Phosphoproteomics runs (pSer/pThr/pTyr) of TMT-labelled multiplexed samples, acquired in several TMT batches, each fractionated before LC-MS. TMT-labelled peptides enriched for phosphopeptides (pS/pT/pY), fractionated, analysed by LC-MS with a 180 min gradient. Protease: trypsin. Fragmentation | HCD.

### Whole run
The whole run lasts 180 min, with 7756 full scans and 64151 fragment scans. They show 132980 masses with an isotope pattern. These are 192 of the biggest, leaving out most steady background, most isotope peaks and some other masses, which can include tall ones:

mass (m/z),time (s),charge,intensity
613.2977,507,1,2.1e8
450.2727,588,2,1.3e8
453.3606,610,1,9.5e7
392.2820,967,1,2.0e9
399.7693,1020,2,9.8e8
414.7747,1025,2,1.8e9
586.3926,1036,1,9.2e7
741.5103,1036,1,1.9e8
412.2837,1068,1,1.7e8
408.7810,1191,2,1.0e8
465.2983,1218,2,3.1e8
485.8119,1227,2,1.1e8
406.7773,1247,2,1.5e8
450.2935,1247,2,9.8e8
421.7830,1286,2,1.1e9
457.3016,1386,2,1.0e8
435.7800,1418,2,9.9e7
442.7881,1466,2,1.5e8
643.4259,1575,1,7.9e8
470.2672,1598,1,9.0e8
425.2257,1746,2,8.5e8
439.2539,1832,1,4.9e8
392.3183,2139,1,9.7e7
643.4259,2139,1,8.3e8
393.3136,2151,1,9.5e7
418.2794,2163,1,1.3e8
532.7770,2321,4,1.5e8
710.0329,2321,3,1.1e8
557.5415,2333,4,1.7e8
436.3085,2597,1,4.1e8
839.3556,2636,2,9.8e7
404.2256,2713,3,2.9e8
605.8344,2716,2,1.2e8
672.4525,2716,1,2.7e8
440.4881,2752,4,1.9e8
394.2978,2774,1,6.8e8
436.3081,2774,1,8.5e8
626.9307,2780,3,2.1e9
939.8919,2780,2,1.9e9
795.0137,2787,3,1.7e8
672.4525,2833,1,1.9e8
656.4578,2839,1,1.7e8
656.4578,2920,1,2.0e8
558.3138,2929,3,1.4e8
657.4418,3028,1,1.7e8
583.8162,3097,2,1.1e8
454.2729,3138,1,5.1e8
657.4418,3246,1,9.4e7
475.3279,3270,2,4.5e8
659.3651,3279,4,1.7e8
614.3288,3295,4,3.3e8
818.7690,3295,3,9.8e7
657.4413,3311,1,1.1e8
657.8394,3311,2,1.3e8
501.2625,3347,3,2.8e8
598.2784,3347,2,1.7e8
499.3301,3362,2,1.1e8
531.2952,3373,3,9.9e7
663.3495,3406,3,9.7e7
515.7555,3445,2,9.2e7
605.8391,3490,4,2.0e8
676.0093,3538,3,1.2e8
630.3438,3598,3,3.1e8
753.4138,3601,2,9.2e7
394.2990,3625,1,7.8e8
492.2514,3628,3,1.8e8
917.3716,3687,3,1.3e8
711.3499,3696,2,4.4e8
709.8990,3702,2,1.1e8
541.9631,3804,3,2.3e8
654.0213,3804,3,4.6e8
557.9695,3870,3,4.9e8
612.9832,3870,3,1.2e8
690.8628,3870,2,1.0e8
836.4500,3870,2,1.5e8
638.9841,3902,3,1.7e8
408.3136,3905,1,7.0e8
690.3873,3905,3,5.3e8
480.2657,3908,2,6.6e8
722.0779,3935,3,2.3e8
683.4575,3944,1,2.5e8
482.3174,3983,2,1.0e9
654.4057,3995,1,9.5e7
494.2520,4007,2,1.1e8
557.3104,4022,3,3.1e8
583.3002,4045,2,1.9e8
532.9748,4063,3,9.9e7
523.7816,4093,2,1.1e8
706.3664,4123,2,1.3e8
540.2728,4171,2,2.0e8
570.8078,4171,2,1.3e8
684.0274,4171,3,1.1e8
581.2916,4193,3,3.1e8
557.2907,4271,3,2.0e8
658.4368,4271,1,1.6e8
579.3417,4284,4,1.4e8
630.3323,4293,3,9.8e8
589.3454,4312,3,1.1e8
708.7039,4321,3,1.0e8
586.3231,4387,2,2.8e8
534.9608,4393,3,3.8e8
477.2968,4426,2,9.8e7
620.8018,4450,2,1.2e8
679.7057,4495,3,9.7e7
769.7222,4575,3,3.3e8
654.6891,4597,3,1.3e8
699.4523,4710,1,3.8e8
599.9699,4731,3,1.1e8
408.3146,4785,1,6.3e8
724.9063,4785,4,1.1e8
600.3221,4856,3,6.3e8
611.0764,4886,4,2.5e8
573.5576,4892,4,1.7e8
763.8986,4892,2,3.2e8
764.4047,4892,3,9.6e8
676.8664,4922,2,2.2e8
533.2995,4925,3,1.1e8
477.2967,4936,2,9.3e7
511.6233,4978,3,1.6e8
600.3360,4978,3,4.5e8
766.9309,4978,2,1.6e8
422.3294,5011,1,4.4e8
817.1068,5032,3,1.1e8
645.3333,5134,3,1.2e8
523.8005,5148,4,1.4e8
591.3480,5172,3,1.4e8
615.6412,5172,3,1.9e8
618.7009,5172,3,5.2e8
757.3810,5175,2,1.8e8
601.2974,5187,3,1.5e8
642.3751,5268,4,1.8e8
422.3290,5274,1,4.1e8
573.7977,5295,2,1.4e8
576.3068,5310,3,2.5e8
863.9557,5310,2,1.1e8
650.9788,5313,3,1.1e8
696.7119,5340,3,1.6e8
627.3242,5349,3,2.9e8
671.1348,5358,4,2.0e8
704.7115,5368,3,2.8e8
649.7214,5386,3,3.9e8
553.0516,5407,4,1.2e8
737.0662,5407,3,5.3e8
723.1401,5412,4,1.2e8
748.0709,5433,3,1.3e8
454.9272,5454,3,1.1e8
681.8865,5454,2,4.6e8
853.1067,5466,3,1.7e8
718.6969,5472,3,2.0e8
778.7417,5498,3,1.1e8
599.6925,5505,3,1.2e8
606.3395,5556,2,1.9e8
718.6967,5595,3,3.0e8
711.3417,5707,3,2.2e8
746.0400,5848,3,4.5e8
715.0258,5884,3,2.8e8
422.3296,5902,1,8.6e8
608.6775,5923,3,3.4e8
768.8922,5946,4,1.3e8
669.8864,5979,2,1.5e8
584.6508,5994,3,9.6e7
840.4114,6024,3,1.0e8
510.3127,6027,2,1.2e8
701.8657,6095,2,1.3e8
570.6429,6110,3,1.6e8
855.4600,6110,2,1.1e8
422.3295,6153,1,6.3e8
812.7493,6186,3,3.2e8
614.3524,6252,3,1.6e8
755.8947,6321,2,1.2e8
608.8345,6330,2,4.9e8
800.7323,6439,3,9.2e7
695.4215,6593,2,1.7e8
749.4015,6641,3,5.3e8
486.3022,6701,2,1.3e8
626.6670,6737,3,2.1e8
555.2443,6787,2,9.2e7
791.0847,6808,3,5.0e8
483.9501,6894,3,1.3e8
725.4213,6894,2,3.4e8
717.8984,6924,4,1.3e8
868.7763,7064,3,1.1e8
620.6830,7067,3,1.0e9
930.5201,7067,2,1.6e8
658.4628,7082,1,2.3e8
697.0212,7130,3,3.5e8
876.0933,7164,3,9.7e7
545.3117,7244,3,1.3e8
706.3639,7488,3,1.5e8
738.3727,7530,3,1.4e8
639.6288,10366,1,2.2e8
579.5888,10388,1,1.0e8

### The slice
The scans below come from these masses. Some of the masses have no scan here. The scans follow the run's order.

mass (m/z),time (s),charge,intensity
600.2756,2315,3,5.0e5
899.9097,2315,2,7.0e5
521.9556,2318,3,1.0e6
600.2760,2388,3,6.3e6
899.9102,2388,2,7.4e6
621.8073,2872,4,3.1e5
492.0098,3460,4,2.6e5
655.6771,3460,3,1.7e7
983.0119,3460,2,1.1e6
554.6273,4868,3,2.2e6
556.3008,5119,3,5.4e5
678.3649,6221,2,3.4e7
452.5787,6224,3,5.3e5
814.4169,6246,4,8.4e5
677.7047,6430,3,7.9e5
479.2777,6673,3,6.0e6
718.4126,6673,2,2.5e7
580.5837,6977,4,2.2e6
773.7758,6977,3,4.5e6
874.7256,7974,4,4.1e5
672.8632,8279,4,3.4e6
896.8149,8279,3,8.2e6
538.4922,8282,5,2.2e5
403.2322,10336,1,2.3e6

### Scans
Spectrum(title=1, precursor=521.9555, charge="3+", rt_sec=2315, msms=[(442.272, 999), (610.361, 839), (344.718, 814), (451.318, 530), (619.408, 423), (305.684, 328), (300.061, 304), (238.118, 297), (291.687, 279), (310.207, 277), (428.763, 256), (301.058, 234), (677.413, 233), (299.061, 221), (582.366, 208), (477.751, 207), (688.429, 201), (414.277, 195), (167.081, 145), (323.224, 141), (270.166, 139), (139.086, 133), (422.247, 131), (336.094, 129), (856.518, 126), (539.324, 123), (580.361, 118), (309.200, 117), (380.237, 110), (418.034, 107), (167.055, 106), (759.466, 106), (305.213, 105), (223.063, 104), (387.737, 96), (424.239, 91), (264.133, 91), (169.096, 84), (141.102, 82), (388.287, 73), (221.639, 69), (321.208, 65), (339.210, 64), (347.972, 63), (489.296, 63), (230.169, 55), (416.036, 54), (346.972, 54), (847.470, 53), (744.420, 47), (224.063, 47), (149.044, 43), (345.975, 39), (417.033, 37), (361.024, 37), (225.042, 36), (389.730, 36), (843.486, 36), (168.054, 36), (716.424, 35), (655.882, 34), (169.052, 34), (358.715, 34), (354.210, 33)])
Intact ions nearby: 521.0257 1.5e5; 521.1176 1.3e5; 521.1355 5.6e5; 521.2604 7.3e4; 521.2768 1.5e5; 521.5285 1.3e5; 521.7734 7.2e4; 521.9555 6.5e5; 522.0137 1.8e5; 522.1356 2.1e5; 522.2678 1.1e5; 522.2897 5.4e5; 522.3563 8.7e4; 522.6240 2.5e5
Call: (tmtpro)-HPAPAS(ph)PAK(tmtpro), probability 0.99
Marked peaks: 141.102 [internal PA-CO], 169.096 [internal PA], 221.639 [b1²⁺], 270.166 [b2²⁺], 305.213 [tag ion], 305.684 [b3²⁺], 310.207 [y3²⁺], 336.094 [internal PAS(ph)], 344.718 [y4-H3PO4²⁺], 354.210 [b4²⁺], 380.237 [y5-H3PO4²⁺], 389.730 [b5²⁺], 414.277 [a1], 424.239 [b6-H3PO4²⁺], 428.763 [y6-H3PO4²⁺], 442.272 [b1], 451.318 [y1], 477.751 [y6²⁺], 489.296 [precursor-H3PO4³⁺], 539.324 [b2], 582.366 [a3], 610.361 [b3], 619.408 [y3], 688.429 [y4-H3PO4], 759.466 [y5-H3PO4], 847.470 [b6-H3PO4], 856.518 [y6-H3PO4]

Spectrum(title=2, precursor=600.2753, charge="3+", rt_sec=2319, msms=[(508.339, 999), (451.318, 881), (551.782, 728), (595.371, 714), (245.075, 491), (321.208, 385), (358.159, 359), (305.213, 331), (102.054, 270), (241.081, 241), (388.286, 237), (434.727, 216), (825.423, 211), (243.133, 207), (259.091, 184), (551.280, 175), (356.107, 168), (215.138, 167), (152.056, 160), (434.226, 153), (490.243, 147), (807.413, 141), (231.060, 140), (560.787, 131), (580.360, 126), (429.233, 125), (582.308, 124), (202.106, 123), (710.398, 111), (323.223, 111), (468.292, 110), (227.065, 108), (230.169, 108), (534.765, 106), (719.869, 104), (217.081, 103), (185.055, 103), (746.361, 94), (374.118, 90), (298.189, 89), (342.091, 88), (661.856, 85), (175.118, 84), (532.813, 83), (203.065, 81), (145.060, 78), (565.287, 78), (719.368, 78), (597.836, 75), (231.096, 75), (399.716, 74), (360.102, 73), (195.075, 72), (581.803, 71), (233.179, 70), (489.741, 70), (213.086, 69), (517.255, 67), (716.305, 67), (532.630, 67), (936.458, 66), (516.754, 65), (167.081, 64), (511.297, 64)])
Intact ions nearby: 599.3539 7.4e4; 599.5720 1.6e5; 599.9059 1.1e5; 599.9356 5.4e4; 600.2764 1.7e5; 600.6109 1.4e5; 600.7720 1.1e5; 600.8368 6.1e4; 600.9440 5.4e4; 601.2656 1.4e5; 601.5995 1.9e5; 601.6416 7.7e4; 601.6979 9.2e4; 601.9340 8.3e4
Call: IEDVGSDEEDDSGK(tmtpro), probability 0.99
Marked peaks: 102.054 [imm(E)], 215.138 [a2], 243.133 [b2], 298.189 [y3²⁺], 305.213 [tag ion], 342.091 [internal EDD-H2O], 356.107 [internal DEE-H2O], 358.159 [b3], 360.102 [internal EDD], 374.118 [internal DEE], 451.318 [y1], 508.339 [y2], 595.371 [y3], 710.398 [y4], 716.305 [b7], 807.413 [y5-H2O], 825.423 [y5], 936.458 [y6-H2O]

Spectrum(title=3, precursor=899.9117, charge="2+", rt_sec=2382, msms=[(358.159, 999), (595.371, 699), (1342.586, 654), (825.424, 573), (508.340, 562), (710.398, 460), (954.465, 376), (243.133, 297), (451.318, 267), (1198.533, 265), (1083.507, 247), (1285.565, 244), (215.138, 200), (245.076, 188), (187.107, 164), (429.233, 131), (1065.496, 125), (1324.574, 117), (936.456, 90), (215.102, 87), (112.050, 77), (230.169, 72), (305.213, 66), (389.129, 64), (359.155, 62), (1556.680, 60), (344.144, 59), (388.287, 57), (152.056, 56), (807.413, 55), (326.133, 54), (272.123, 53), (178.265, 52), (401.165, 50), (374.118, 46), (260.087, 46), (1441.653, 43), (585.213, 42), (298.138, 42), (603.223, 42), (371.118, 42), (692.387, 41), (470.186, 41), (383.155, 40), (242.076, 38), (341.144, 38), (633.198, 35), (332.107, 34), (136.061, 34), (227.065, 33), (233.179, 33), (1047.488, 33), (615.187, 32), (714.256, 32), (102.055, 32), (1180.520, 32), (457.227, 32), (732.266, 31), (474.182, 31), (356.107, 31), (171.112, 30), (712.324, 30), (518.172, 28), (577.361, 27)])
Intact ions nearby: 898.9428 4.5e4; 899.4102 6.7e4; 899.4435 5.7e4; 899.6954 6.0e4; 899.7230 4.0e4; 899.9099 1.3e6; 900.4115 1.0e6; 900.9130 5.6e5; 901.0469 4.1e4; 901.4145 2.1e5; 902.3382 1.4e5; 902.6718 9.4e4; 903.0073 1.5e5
The same neutral mass as scan 2, at another charge. The peaks in common include scan 2's b2, b3, y1, y2, y3, y4 and y5.
Call: IEDVGSDEEDDSGK(tmtpro), probability 0.99
Marked peaks: 102.055 [imm(E)], 187.107 [internal DV-CO], 215.102 [internal DV], 215.138 [a2], 227.065 [internal ED-H2O], 242.076 [internal GSD-H2O], 243.133 [b2], 245.076 [internal ED], 260.087 [internal GSD], 272.123 [internal DVG], 305.213 [tag ion], 326.133 [internal EDV-H2O], 332.107 [internal SDE], 344.144 [internal EDV], 356.107 [internal DEE-H2O], 358.159 [b3], 359.155 [internal DVGS], 374.118 [internal DEE], 389.129 [internal GSDE], 401.165 [internal EDVG], 429.233 [a4], 451.318 [y1], 457.227 [b4], 508.340 [y2], 577.361 [y3-H2O], 595.371 [y3], 692.387 [y4-H2O], 710.398 [y4], 712.324 [y11-H2O²⁺], 807.413 [y5-H2O], 825.424 [y5], 936.456 [y6-H2O], 954.465 [y6], 1065.496 [y7-H2O], 1083.507 [y7], 1180.520 [y8-H2O], 1198.533 [y8], 1285.565 [y9], 1324.574 [y10-H2O], 1342.586 [y10], 1441.653 [y11], 1556.680 [y12]

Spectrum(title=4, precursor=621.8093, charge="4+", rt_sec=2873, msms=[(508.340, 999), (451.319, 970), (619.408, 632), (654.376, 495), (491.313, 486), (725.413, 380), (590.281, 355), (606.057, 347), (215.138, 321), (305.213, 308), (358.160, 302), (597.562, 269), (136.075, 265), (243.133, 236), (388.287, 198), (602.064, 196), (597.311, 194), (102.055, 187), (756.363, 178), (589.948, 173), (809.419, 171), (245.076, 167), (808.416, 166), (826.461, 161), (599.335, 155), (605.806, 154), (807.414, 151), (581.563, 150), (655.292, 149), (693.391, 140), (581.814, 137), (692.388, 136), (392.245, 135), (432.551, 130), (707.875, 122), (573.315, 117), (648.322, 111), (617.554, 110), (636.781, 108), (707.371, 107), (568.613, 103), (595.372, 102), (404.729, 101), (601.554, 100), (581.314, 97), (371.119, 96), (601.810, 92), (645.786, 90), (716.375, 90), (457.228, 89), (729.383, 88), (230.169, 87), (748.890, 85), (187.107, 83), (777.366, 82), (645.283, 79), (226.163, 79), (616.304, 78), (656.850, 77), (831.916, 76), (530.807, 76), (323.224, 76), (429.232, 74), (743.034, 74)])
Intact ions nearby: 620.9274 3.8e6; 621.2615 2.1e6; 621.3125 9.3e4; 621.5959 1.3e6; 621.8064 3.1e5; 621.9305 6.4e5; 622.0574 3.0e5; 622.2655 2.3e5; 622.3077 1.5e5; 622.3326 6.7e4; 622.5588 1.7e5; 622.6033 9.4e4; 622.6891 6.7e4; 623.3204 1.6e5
Call: (tmtpro)-SVYATM(ox)TDHESRS(ph)PAK(tmtpro), probability 0.80; (tmtpro)-SVYATM(ox)TDHES(ph)RSPAK(tmtpro), probability 0.15
The fragments leave the site open.
Marked peaks (first sequence): 102.055 [imm(E)], 136.075 [imm(Y)], 226.163 [y1²⁺], 305.213 [tag ion], 392.245 [b1], 432.551 [y8³⁺], 451.319 [y1], 491.313 [b2], 530.807 [y7-H3PO4²⁺], 597.311 [precursor-H3PO4⁴⁺], 597.562 [precursor-H3PO4⁴⁺ iso1], 599.335 [y8-H3PO4²⁺], 605.806 [precursor-CH4SO⁴⁺], 606.057 [precursor-CH4SO⁴⁺ iso1], 617.554 [precursor-NH3⁴⁺], 619.408 [y3], 648.322 [y8²⁺], 654.376 [b3], 656.850 [y9-H3PO4²⁺], 707.371 [y10-H3PO4²⁺], 707.875 [y10-H3PO4²⁺ iso1], 725.413 [b4], 756.363 [y10²⁺], 826.461 [b5]

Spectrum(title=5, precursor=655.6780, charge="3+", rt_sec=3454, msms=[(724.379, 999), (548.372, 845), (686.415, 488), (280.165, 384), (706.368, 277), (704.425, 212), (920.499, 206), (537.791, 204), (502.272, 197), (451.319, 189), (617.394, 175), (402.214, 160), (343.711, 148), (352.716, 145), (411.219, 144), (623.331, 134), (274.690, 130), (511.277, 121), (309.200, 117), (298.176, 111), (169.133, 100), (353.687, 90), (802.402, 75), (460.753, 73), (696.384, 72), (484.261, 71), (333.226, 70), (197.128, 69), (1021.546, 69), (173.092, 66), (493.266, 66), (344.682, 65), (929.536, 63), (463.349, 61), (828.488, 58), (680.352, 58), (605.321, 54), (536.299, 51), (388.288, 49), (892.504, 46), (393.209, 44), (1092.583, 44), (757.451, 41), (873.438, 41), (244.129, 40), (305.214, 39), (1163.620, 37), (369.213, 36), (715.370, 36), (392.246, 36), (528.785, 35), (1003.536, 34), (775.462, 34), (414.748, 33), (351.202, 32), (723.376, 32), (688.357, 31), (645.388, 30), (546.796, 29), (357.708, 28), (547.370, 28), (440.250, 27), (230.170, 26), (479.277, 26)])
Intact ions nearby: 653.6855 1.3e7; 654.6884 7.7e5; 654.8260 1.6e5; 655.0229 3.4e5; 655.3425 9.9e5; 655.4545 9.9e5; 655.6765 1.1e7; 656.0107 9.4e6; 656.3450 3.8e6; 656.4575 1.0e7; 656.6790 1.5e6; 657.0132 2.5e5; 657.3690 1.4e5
Call: (tmtpro)-SSGSTPVTAASS(ph)PK(tmtpro), probability 0.99
Marked peaks: 169.133 [internal PV-CO], 173.092 [internal TA], 197.128 [internal PV], 244.129 [internal TAA], 274.690 [y2²⁺], 280.165 [internal TPV-H2O], 298.176 [internal TPV], 305.214 [tag ion], 309.200 [y3-H3PO4²⁺], 352.716 [y4-H3PO4²⁺], 369.213 [internal PVTA], 392.246 [b1], 440.250 [internal PVTAA], 451.319 [y1], 479.277 [b2], 536.299 [b3], 548.372 [y2], 605.321 [b4-H2O], 617.394 [y3-H3PO4], 623.331 [b4], 696.384 [a5], 704.425 [y4-H3PO4], 706.368 [b5-H2O], 715.370 [y3], 724.379 [b5], 775.462 [y5-H3PO4], 802.402 [y4], 873.438 [y5], 892.504 [a7], 920.499 [b7], 1003.536 [b8-H2O], 1021.546 [b8], 1092.583 [b9], 1163.620 [b10]

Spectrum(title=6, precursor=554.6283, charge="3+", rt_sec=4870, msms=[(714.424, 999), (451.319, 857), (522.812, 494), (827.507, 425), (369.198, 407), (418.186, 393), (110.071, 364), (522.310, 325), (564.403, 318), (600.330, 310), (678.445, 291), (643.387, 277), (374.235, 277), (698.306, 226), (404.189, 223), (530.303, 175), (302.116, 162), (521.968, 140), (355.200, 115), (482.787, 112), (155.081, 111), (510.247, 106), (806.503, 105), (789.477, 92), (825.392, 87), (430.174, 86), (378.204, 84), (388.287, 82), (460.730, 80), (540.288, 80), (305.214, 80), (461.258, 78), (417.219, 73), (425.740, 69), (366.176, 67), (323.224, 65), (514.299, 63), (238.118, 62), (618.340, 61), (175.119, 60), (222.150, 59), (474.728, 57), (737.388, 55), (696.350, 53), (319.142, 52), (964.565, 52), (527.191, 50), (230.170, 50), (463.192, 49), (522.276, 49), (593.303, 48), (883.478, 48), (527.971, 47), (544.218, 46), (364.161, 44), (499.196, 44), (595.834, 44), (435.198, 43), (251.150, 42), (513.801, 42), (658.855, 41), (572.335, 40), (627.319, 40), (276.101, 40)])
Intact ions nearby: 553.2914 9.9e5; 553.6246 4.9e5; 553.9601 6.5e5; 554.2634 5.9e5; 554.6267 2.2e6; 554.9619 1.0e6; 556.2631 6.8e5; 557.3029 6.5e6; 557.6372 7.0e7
Call: (tmtpro)-S(ph)PEHIAILQNR, probability 0.99
Marked peaks: 110.071 [imm(H)], 175.119 [y1], 251.150 [internal HI], 305.214 [tag ion], 364.161 [internal PEH], 369.198 [b4-H3PO4²⁺], 417.219 [y3], 418.186 [b4²⁺], 425.740 [b5-H3PO4²⁺], 461.258 [b6-H3PO4²⁺], 474.728 [b5²⁺], 482.787 [y8²⁺], 510.247 [b6²⁺], 521.968 [precursor-H3PO4³⁺], 530.303 [y4], 595.834 [y10²⁺], 600.330 [b3-H3PO4], 643.387 [y5], 698.306 [b3], 714.424 [y6], 737.388 [b4-H3PO4], 827.507 [y7], 964.565 [y8]

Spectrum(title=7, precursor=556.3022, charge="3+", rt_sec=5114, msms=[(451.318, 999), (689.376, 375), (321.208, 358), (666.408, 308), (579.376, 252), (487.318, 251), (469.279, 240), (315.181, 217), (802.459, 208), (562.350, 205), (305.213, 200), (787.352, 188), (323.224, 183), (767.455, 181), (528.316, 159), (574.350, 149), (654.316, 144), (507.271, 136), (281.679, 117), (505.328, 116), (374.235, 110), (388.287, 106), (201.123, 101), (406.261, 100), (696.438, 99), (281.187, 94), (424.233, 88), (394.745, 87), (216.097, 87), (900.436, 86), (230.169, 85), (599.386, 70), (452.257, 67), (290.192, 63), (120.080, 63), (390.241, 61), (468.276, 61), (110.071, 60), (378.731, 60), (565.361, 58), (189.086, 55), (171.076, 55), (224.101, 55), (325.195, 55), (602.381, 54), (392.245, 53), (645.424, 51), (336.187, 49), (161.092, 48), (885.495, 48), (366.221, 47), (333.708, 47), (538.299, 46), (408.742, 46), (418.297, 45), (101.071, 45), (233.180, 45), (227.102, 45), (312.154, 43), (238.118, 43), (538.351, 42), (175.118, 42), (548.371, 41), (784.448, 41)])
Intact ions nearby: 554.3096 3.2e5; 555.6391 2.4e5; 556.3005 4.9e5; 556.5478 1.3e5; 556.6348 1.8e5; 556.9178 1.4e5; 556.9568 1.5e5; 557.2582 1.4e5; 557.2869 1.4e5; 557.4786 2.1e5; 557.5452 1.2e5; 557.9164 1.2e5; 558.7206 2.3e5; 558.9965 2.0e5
Call: (tmtpro)-SLS(ph)DLTSQK(tmtpro), probability 0.90; (tmtpro)-S(ph)LSDLTSQK(tmtpro), probability 0.05
The fragments leave the site open.
Marked peaks (first sequence): 101.071 [imm(Q)], 161.092 [internal TS-CO], 171.076 [internal TS-H2O], 189.086 [internal TS], 216.097 [internal SQ], 281.679 [y2-NH3²⁺], 290.192 [y2²⁺], 305.213 [tag ion], 325.195 [y3-NH3²⁺], 333.708 [y3²⁺], 392.245 [b1], 451.318 [y1], 487.318 [b2-H2O], 505.328 [b2], 562.350 [y2-NH3], 574.350 [b3-H3PO4], 579.376 [y2], 654.316 [b3-H2O], 666.408 [y3], 689.376 [b4-H3PO4], 767.455 [y4], 787.352 [b4], 802.459 [b5-H3PO4], 900.436 [b5]

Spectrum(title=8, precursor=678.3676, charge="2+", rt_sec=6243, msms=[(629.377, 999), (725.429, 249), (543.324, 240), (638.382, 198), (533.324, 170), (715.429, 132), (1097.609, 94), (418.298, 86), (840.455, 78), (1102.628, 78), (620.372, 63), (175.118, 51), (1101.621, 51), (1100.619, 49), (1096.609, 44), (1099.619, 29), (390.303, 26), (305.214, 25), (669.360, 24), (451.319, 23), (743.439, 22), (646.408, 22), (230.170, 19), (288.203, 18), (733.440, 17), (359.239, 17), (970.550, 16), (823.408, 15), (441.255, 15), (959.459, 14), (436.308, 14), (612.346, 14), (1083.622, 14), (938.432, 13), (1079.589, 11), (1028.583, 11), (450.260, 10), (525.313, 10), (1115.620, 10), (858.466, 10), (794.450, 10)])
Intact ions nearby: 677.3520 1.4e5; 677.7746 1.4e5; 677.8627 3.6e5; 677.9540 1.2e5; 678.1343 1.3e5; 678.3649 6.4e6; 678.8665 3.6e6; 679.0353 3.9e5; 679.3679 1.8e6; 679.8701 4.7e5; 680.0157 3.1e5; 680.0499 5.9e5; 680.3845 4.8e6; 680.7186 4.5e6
Call: (tmtpro)-IDIS(ph)PSALR, probability 0.95
Marked peaks: 175.118 [y1], 288.203 [y2], 305.214 [tag ion], 359.239 [y3], 390.303 [a1], 418.298 [b1], 525.313 [y5-H2O], 533.324 [b2], 543.324 [y5], 612.346 [y6-H3PO4], 629.377 [precursor-H3PO4²⁺], 646.408 [b3], 669.360 [precursor-H2O²⁺], 715.429 [b4-H3PO4], 725.429 [y7-H3PO4], 823.408 [y7], 840.455 [y8-H3PO4], 938.432 [y8], 970.550 [b7-H3PO4]

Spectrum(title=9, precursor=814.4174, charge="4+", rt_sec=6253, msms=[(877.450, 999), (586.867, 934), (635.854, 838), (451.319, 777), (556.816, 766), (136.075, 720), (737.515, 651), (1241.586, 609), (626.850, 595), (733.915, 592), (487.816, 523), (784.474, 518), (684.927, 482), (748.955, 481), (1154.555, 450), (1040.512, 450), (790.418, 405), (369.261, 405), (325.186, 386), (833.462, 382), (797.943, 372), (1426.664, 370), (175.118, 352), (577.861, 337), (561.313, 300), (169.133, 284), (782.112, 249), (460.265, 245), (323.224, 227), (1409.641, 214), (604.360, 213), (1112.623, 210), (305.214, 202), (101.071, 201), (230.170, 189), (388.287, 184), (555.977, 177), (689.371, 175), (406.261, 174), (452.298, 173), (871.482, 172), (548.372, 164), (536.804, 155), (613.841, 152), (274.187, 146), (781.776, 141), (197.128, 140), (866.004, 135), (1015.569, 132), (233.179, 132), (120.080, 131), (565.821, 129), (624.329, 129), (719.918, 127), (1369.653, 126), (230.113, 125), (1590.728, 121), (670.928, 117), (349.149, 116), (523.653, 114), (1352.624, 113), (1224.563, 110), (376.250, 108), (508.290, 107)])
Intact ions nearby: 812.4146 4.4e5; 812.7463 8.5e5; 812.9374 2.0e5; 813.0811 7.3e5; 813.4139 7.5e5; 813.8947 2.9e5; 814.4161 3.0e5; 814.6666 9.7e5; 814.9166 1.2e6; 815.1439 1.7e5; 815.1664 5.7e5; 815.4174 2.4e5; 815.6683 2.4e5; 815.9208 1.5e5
Call: (tmtpro)-K(tmtpro)PS(ph)APTPVQAYGQSNYSTQTWVR, probability 0.98
Marked peaks: 101.071 [imm(Q)], 136.075 [imm(Y)], 169.133 [internal PV-CO], 175.118 [y1], 197.128 [internal PV], 230.113 [internal TQ], 274.187 [y2], 305.214 [tag ion], 325.186 [internal PVQ], 349.149 [internal YGQ], 369.261 [b1²⁺], 452.298 [b3-H3PO4²⁺], 460.265 [y3], 487.816 [b4-H3PO4²⁺], 536.804 [b4²⁺], 561.313 [y4], 586.867 [b6-H3PO4²⁺], 626.850 [b6-H2O²⁺], 635.854 [b6²⁺], 684.927 [b8-H3PO4²⁺], 689.371 [y5], 733.915 [b8²⁺], 737.515 [b1], 748.955 [b9-H3PO4²⁺], 784.474 [b10-H3PO4²⁺], 790.418 [y6], 797.943 [b9²⁺], 833.462 [b10²⁺], 866.004 [b11-H3PO4²⁺], 877.450 [y7], 1040.512 [y8], 1154.555 [y9], 1224.563 [y10-NH3], 1241.586 [y10], 1352.624 [y11-NH3], 1369.653 [y11], 1409.641 [y12-NH3], 1426.664 [y12]

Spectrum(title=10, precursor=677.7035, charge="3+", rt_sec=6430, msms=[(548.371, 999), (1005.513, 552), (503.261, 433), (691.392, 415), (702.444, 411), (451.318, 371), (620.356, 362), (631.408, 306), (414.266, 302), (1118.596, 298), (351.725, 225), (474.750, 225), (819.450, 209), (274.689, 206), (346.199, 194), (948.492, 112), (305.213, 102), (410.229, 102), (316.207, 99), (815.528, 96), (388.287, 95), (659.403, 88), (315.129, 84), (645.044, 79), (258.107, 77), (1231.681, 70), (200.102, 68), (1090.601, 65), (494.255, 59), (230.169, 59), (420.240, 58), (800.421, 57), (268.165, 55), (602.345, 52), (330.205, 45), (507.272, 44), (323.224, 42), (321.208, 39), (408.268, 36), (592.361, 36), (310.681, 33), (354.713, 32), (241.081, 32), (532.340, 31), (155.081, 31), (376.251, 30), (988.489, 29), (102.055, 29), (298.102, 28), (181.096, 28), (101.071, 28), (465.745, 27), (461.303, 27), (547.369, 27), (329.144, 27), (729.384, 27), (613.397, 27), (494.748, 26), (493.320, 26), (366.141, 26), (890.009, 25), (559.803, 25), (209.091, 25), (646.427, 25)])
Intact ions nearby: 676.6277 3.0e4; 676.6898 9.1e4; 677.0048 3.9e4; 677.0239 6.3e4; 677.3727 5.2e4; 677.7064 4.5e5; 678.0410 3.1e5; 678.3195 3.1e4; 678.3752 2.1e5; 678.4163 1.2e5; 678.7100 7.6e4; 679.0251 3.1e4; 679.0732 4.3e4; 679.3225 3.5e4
Call: (tmtpro)-DSLAQEGLLAT(ph)PK(tmtpro), probability 0.99
Marked peaks: 101.071 [imm(Q)], 102.055 [imm(E)], 200.102 [internal AQ], 258.107 [internal QE], 274.689 [y2²⁺], 305.213 [tag ion], 315.129 [internal QEG], 316.207 [y3-H3PO4²⁺], 329.144 [internal AQE], 351.725 [y4-H3PO4²⁺], 366.141 [internal LAT(ph)], 408.268 [y5-H3PO4²⁺], 420.240 [b1], 451.318 [y1], 493.320 [y7-H3PO4²⁺], 507.272 [b2], 548.371 [y2], 592.361 [a3], 602.345 [b3-H2O], 620.356 [b3], 631.408 [y3-H3PO4], 645.044 [precursor-H3PO4³⁺], 691.392 [b4], 702.444 [y4-H3PO4], 729.384 [y3], 800.421 [y4], 815.528 [y5-H3PO4], 819.450 [b5], 948.492 [b6], 988.489 [b7-NH3], 1005.513 [b7], 1090.601 [a8], 1118.596 [b8], 1231.681 [b9]

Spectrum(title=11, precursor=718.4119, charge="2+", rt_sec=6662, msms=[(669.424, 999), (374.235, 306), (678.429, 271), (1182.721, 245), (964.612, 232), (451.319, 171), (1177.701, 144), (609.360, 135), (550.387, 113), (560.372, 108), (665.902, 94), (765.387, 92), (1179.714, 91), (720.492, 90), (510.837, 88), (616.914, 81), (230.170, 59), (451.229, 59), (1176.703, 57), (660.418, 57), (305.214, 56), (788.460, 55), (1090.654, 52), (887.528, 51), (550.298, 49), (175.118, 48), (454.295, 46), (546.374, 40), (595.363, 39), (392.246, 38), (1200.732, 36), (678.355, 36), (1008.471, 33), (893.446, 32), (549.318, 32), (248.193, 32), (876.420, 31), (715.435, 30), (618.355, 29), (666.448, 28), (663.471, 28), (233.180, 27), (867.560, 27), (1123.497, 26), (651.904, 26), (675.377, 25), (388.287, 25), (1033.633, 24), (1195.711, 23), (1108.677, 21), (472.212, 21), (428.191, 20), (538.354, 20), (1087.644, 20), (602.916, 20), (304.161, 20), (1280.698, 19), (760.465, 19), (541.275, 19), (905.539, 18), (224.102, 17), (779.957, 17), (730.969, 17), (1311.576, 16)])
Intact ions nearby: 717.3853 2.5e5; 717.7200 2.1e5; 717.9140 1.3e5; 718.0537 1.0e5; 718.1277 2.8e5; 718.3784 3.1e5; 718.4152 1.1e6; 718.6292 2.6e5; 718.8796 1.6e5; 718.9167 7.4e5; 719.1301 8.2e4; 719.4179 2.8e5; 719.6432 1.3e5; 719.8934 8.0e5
Call: (tmtpro)-S(ph)PFGIVK(tmtpro), probability 0.99
Marked peaks: 305.214 [tag ion], 451.319 [y1], 472.212 [b1], 541.275 [a2], 550.387 [y2], 618.355 [b3-H3PO4], 663.471 [y3], 669.424 [precursor-H3PO4²⁺], 675.377 [b4-H3PO4], 720.492 [y4], 788.460 [b5-H3PO4], 867.560 [y5], 887.528 [b6-H3PO4], 964.612 [y6]

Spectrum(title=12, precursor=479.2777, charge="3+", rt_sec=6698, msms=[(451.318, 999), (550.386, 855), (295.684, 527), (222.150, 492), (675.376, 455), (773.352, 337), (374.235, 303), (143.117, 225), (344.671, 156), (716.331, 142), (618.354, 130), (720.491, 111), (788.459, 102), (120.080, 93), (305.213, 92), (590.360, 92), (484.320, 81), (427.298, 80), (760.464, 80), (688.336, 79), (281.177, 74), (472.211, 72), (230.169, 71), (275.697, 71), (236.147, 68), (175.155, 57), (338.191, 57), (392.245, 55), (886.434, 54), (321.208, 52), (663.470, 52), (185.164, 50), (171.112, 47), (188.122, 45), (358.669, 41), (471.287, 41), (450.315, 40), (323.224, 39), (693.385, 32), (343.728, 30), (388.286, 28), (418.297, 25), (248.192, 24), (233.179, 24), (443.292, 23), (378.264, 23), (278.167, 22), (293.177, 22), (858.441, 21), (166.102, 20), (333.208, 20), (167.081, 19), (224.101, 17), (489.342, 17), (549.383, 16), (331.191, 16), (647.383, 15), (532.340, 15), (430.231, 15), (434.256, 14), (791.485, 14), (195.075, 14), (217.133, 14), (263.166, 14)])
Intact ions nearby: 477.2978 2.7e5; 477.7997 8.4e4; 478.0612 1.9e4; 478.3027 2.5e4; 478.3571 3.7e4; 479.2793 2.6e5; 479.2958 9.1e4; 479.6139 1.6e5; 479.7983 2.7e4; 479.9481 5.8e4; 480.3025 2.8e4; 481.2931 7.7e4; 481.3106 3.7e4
The same neutral mass as scan 11, in a different charge state. Shared peaks include scan 11's b1, y1, y2, y3 and y4.
Call: (tmtpro)-S(ph)PFGIVK(tmtpro), probability 0.98
Marked peaks: 120.080 [imm(F)], 143.117 [internal GI-CO], 171.112 [internal GI], 275.697 [y2²⁺], 305.213 [tag ion], 451.318 [y1], 471.287 [b2-H3PO4], 472.211 [b1], 550.386 [y2], 618.354 [b3-H3PO4], 663.470 [y3], 675.376 [b4-H3PO4], 688.336 [a3], 716.331 [b3], 720.491 [y4], 773.352 [b4], 788.459 [b5-H3PO4], 858.441 [a5], 886.434 [b5]

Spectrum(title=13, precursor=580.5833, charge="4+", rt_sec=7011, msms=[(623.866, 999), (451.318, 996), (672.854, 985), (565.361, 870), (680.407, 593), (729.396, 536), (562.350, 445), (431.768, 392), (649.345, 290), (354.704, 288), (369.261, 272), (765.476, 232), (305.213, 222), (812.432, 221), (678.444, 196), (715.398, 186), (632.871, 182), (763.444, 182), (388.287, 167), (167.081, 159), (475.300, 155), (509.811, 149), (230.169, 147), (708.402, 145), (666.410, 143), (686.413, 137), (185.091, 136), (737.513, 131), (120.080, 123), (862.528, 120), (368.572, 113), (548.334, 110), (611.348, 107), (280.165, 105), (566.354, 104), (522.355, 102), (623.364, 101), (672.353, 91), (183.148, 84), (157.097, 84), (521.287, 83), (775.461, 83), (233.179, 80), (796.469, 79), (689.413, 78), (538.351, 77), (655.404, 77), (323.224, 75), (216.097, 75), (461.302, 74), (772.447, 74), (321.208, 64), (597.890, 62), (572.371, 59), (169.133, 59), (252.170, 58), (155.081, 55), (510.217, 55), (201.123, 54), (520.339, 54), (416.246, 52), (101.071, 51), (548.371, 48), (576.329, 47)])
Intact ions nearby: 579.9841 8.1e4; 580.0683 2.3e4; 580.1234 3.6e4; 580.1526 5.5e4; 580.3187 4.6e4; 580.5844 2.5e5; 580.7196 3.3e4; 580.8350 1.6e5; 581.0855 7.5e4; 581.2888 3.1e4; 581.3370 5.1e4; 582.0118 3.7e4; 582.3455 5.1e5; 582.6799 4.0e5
Call: (tmtpro)-K(tmtpro)PDS(ph)LDLPSLNK(tmtpro), probability 0.99
Marked peaks: 157.097 [internal PS-CO], 167.081 [internal PS-H2O], 185.091 [internal PS], 201.123 [internal SL], 305.213 [tag ion], 369.261 [b1²⁺], 431.768 [y5²⁺], 451.318 [y1], 475.300 [b3²⁺], 509.811 [b4-H3PO4²⁺], 548.334 [y2-NH3], 565.361 [y2], 566.354 [b5-H3PO4²⁺], 576.329 [precursor-NH3⁴⁺], 623.866 [b6-H3PO4²⁺], 672.854 [b6²⁺], 678.444 [y3], 680.407 [b7-H3PO4²⁺], 729.396 [b7²⁺], 737.513 [b1], 765.476 [y4], 772.447 [b9-H3PO4²⁺], 812.432 [b9-H2O²⁺], 862.528 [y5]

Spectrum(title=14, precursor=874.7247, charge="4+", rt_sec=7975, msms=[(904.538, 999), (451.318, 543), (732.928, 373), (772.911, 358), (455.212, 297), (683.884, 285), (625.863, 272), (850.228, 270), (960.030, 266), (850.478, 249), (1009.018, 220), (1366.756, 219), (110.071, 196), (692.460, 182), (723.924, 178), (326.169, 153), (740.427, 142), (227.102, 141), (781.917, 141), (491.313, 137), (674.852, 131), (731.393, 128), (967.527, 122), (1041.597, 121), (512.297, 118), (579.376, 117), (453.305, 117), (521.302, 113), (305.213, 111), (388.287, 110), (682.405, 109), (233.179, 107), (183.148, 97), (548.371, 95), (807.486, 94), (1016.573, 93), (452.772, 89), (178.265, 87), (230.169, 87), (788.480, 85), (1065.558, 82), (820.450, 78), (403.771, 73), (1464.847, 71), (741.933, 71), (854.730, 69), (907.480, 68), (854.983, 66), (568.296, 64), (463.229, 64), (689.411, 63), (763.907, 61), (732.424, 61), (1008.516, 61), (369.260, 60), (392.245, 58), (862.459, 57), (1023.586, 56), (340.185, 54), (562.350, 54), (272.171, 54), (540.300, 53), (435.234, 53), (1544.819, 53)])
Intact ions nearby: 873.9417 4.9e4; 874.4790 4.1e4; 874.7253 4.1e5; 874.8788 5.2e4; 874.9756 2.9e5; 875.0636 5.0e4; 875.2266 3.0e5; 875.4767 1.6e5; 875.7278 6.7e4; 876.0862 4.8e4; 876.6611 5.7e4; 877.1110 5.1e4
Call: (tmtpro)-K(tmtpro)S(ph)VTEDLTPIEDIPEVHPDLQK(tmtpro), probability 0.98
Marked peaks: 110.071 [imm(H)], 227.102 [internal PE], 305.213 [tag ion], 326.169 [internal DIP], 340.185 [internal PIE], 369.260 [b1²⁺], 403.771 [b2-H3PO4²⁺], 451.318 [y1], 452.772 [y5²⁺], 453.305 [b3-H3PO4²⁺], 455.212 [internal PIED], 463.229 [internal PEVH], 512.297 [y6-H2O²⁺], 521.302 [y6²⁺], 562.350 [y2-NH3], 568.296 [internal PIEDI], 579.376 [y2], 625.863 [b6-H3PO4²⁺], 674.852 [b6²⁺], 682.405 [b7-H3PO4²⁺], 683.884 [y9²⁺], 692.460 [y3], 731.393 [b7²⁺], 732.928 [b8-H3PO4²⁺], 740.427 [y10²⁺], 772.911 [b8-H2O²⁺], 781.917 [b8²⁺], 807.486 [y4], 850.228 [precursor-H3PO4⁴⁺], 850.478 [precursor-H3PO4⁴⁺ iso1], 862.459 [y12²⁺], 904.538 [y5], 960.030 [b12-H3PO4²⁺], 967.527 [y14²⁺], 1009.018 [b12²⁺], 1016.573 [b13-H3PO4²⁺], 1023.586 [y6-H2O], 1041.597 [y6], 1065.558 [b13²⁺], 1366.756 [y9], 1464.847 [b8-H3PO4], 1544.819 [b8-H2O]

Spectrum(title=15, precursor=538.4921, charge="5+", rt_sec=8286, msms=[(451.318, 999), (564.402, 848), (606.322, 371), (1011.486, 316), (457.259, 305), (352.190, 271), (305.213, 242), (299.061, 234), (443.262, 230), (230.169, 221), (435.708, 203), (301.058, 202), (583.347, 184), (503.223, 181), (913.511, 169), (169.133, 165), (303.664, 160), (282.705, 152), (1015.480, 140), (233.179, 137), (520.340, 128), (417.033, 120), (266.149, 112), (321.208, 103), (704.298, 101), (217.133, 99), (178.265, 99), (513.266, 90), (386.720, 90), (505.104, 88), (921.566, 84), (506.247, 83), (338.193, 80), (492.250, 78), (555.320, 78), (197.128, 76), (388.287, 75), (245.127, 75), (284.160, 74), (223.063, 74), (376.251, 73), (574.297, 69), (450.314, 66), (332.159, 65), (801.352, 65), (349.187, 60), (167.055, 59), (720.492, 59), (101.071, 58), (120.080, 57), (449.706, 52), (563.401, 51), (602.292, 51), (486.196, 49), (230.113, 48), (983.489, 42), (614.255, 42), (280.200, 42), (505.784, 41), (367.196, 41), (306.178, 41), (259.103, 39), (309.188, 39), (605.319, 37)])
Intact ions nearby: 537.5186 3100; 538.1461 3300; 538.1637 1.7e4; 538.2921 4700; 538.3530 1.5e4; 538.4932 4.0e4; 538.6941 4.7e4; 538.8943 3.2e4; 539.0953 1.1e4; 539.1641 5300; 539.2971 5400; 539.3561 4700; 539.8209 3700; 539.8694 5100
Call: (tmtpro)-AM(ox)T(ph)PPLPVSTQPFSNGVLK(tmtpro), probability 0.98
Marked peaks: 101.071 [imm(Q)], 120.080 [imm(F)], 259.103 [internal SNG], 266.149 [internal PVS-H2O], 282.705 [y2²⁺], 284.160 [internal PVS], 305.213 [tag ion], 332.159 [internal PFS], 376.251 [b1], 451.318 [y1], 503.223 [internal PFSNG], 513.266 [internal PVSTQ], 564.402 [y2], 583.347 [y8²⁺], 602.292 [internal PFSNGV], 606.322 [b3-H3PO4], 704.298 [b3], 720.492 [y4], 801.352 [b4], 913.511 [b6-H3PO4], 921.566 [y6], 983.489 [a6], 1011.486 [b6]

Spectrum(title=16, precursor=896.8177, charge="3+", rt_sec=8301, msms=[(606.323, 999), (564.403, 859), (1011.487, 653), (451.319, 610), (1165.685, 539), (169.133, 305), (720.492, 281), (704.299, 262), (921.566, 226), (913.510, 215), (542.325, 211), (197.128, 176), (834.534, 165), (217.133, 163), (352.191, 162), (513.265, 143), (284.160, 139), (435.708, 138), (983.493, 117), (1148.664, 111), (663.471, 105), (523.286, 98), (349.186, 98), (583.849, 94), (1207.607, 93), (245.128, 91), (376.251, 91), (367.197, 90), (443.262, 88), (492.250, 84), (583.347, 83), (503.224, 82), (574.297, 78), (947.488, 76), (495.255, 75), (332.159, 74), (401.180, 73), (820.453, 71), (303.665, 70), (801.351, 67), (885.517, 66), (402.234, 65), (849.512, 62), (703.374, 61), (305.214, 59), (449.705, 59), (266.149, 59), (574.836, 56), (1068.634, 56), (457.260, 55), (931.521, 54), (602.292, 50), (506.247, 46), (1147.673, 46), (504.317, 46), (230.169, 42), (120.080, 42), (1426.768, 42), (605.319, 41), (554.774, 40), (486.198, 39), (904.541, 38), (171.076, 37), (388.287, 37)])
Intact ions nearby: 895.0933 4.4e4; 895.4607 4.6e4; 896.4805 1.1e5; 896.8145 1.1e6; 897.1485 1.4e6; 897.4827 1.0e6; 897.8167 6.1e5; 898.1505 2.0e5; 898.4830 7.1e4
Same neutral mass as scan 15, at another charge and at about the same time. Shared peaks include that scan's b3, b4, b6, y1, y2, y4, y6 and y8²⁺.
Call: (tmtpro)-AM(ox)T(ph)PPLPVSTQPFSNGVLK(tmtpro), probability 0.99
Marked peaks: 120.080 [imm(F)], 169.133 [internal PV-CO], 197.128 [internal PV], 217.133 [internal PF-CO], 245.128 [internal PF], 266.149 [internal PVS-H2O], 284.160 [internal PVS], 305.214 [tag ion], 332.159 [internal PFS], 376.251 [b1], 451.319 [y1], 503.224 [internal PFSNG], 504.317 [internal PPLPV], 513.265 [internal PVSTQ], 523.286 [b2], 564.403 [y2], 574.836 [y8-NH3²⁺], 583.347 [y8²⁺], 583.849 [y8²⁺ iso1], 602.292 [internal PFSNGV], 606.323 [b3-H3PO4], 663.471 [y3], 703.374 [b4-H3PO4], 704.299 [b3], 720.492 [y4], 801.351 [b4], 834.534 [y5], 904.541 [y6-NH3], 913.510 [b6-H3PO4], 921.566 [y6], 947.488 [b6-CH4SO], 983.493 [a6], 1011.487 [b6], 1068.634 [y7], 1147.673 [y8-H2O], 1148.664 [y8-NH3], 1165.685 [y8], 1207.607 [b8]

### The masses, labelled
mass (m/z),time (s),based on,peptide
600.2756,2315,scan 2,IEDVGSDEEDDSGK(tmtpro)
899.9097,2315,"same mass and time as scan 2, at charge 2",IEDVGSDEEDDSGK(tmtpro)
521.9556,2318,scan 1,(tmtpro)-HPAPAS(ph)PAK(tmtpro)
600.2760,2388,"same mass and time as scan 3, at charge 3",IEDVGSDEEDDSGK(tmtpro)
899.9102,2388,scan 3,IEDVGSDEEDDSGK(tmtpro)
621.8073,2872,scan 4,(tmtpro)-SVYATM(ox)TDHESRS(ph)PAK(tmtpro) (site uncertain)
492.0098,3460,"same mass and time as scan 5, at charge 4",(tmtpro)-SSGSTPVTAASS(ph)PK(tmtpro)
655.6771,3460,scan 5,(tmtpro)-SSGSTPVTAASS(ph)PK(tmtpro)
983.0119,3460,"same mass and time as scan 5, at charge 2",(tmtpro)-SSGSTPVTAASS(ph)PK(tmtpro)
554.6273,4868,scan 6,(tmtpro)-S(ph)PEHIAILQNR
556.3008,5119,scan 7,(tmtpro)-SLS(ph)DLTSQK(tmtpro) (site uncertain)
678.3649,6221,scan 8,(tmtpro)-IDIS(ph)PSALR
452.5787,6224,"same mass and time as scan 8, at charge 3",(tmtpro)-IDIS(ph)PSALR
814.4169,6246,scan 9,(tmtpro)-K(tmtpro)PS(ph)APTPVQAYGQSNYSTQTWVR
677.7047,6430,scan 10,(tmtpro)-DSLAQEGLLAT(ph)PK(tmtpro)
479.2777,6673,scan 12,(tmtpro)-S(ph)PFGIVK(tmtpro)
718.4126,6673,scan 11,(tmtpro)-S(ph)PFGIVK(tmtpro)
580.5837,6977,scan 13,(tmtpro)-K(tmtpro)PDS(ph)LDLPSLNK(tmtpro)
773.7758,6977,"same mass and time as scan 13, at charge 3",(tmtpro)-K(tmtpro)PDS(ph)LDLPSLNK(tmtpro)
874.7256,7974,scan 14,(tmtpro)-K(tmtpro)S(ph)VTEDLTPIEDIPEVHPDLQK(tmtpro)
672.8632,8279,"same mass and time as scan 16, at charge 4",(tmtpro)-AM(ox)T(ph)PPLPVSTQPFSNGVLK(tmtpro)
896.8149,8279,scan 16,(tmtpro)-AM(ox)T(ph)PPLPVSTQPFSNGVLK(tmtpro)
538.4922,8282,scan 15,(tmtpro)-AM(ox)T(ph)PPLPVSTQPFSNGVLK(tmtpro)
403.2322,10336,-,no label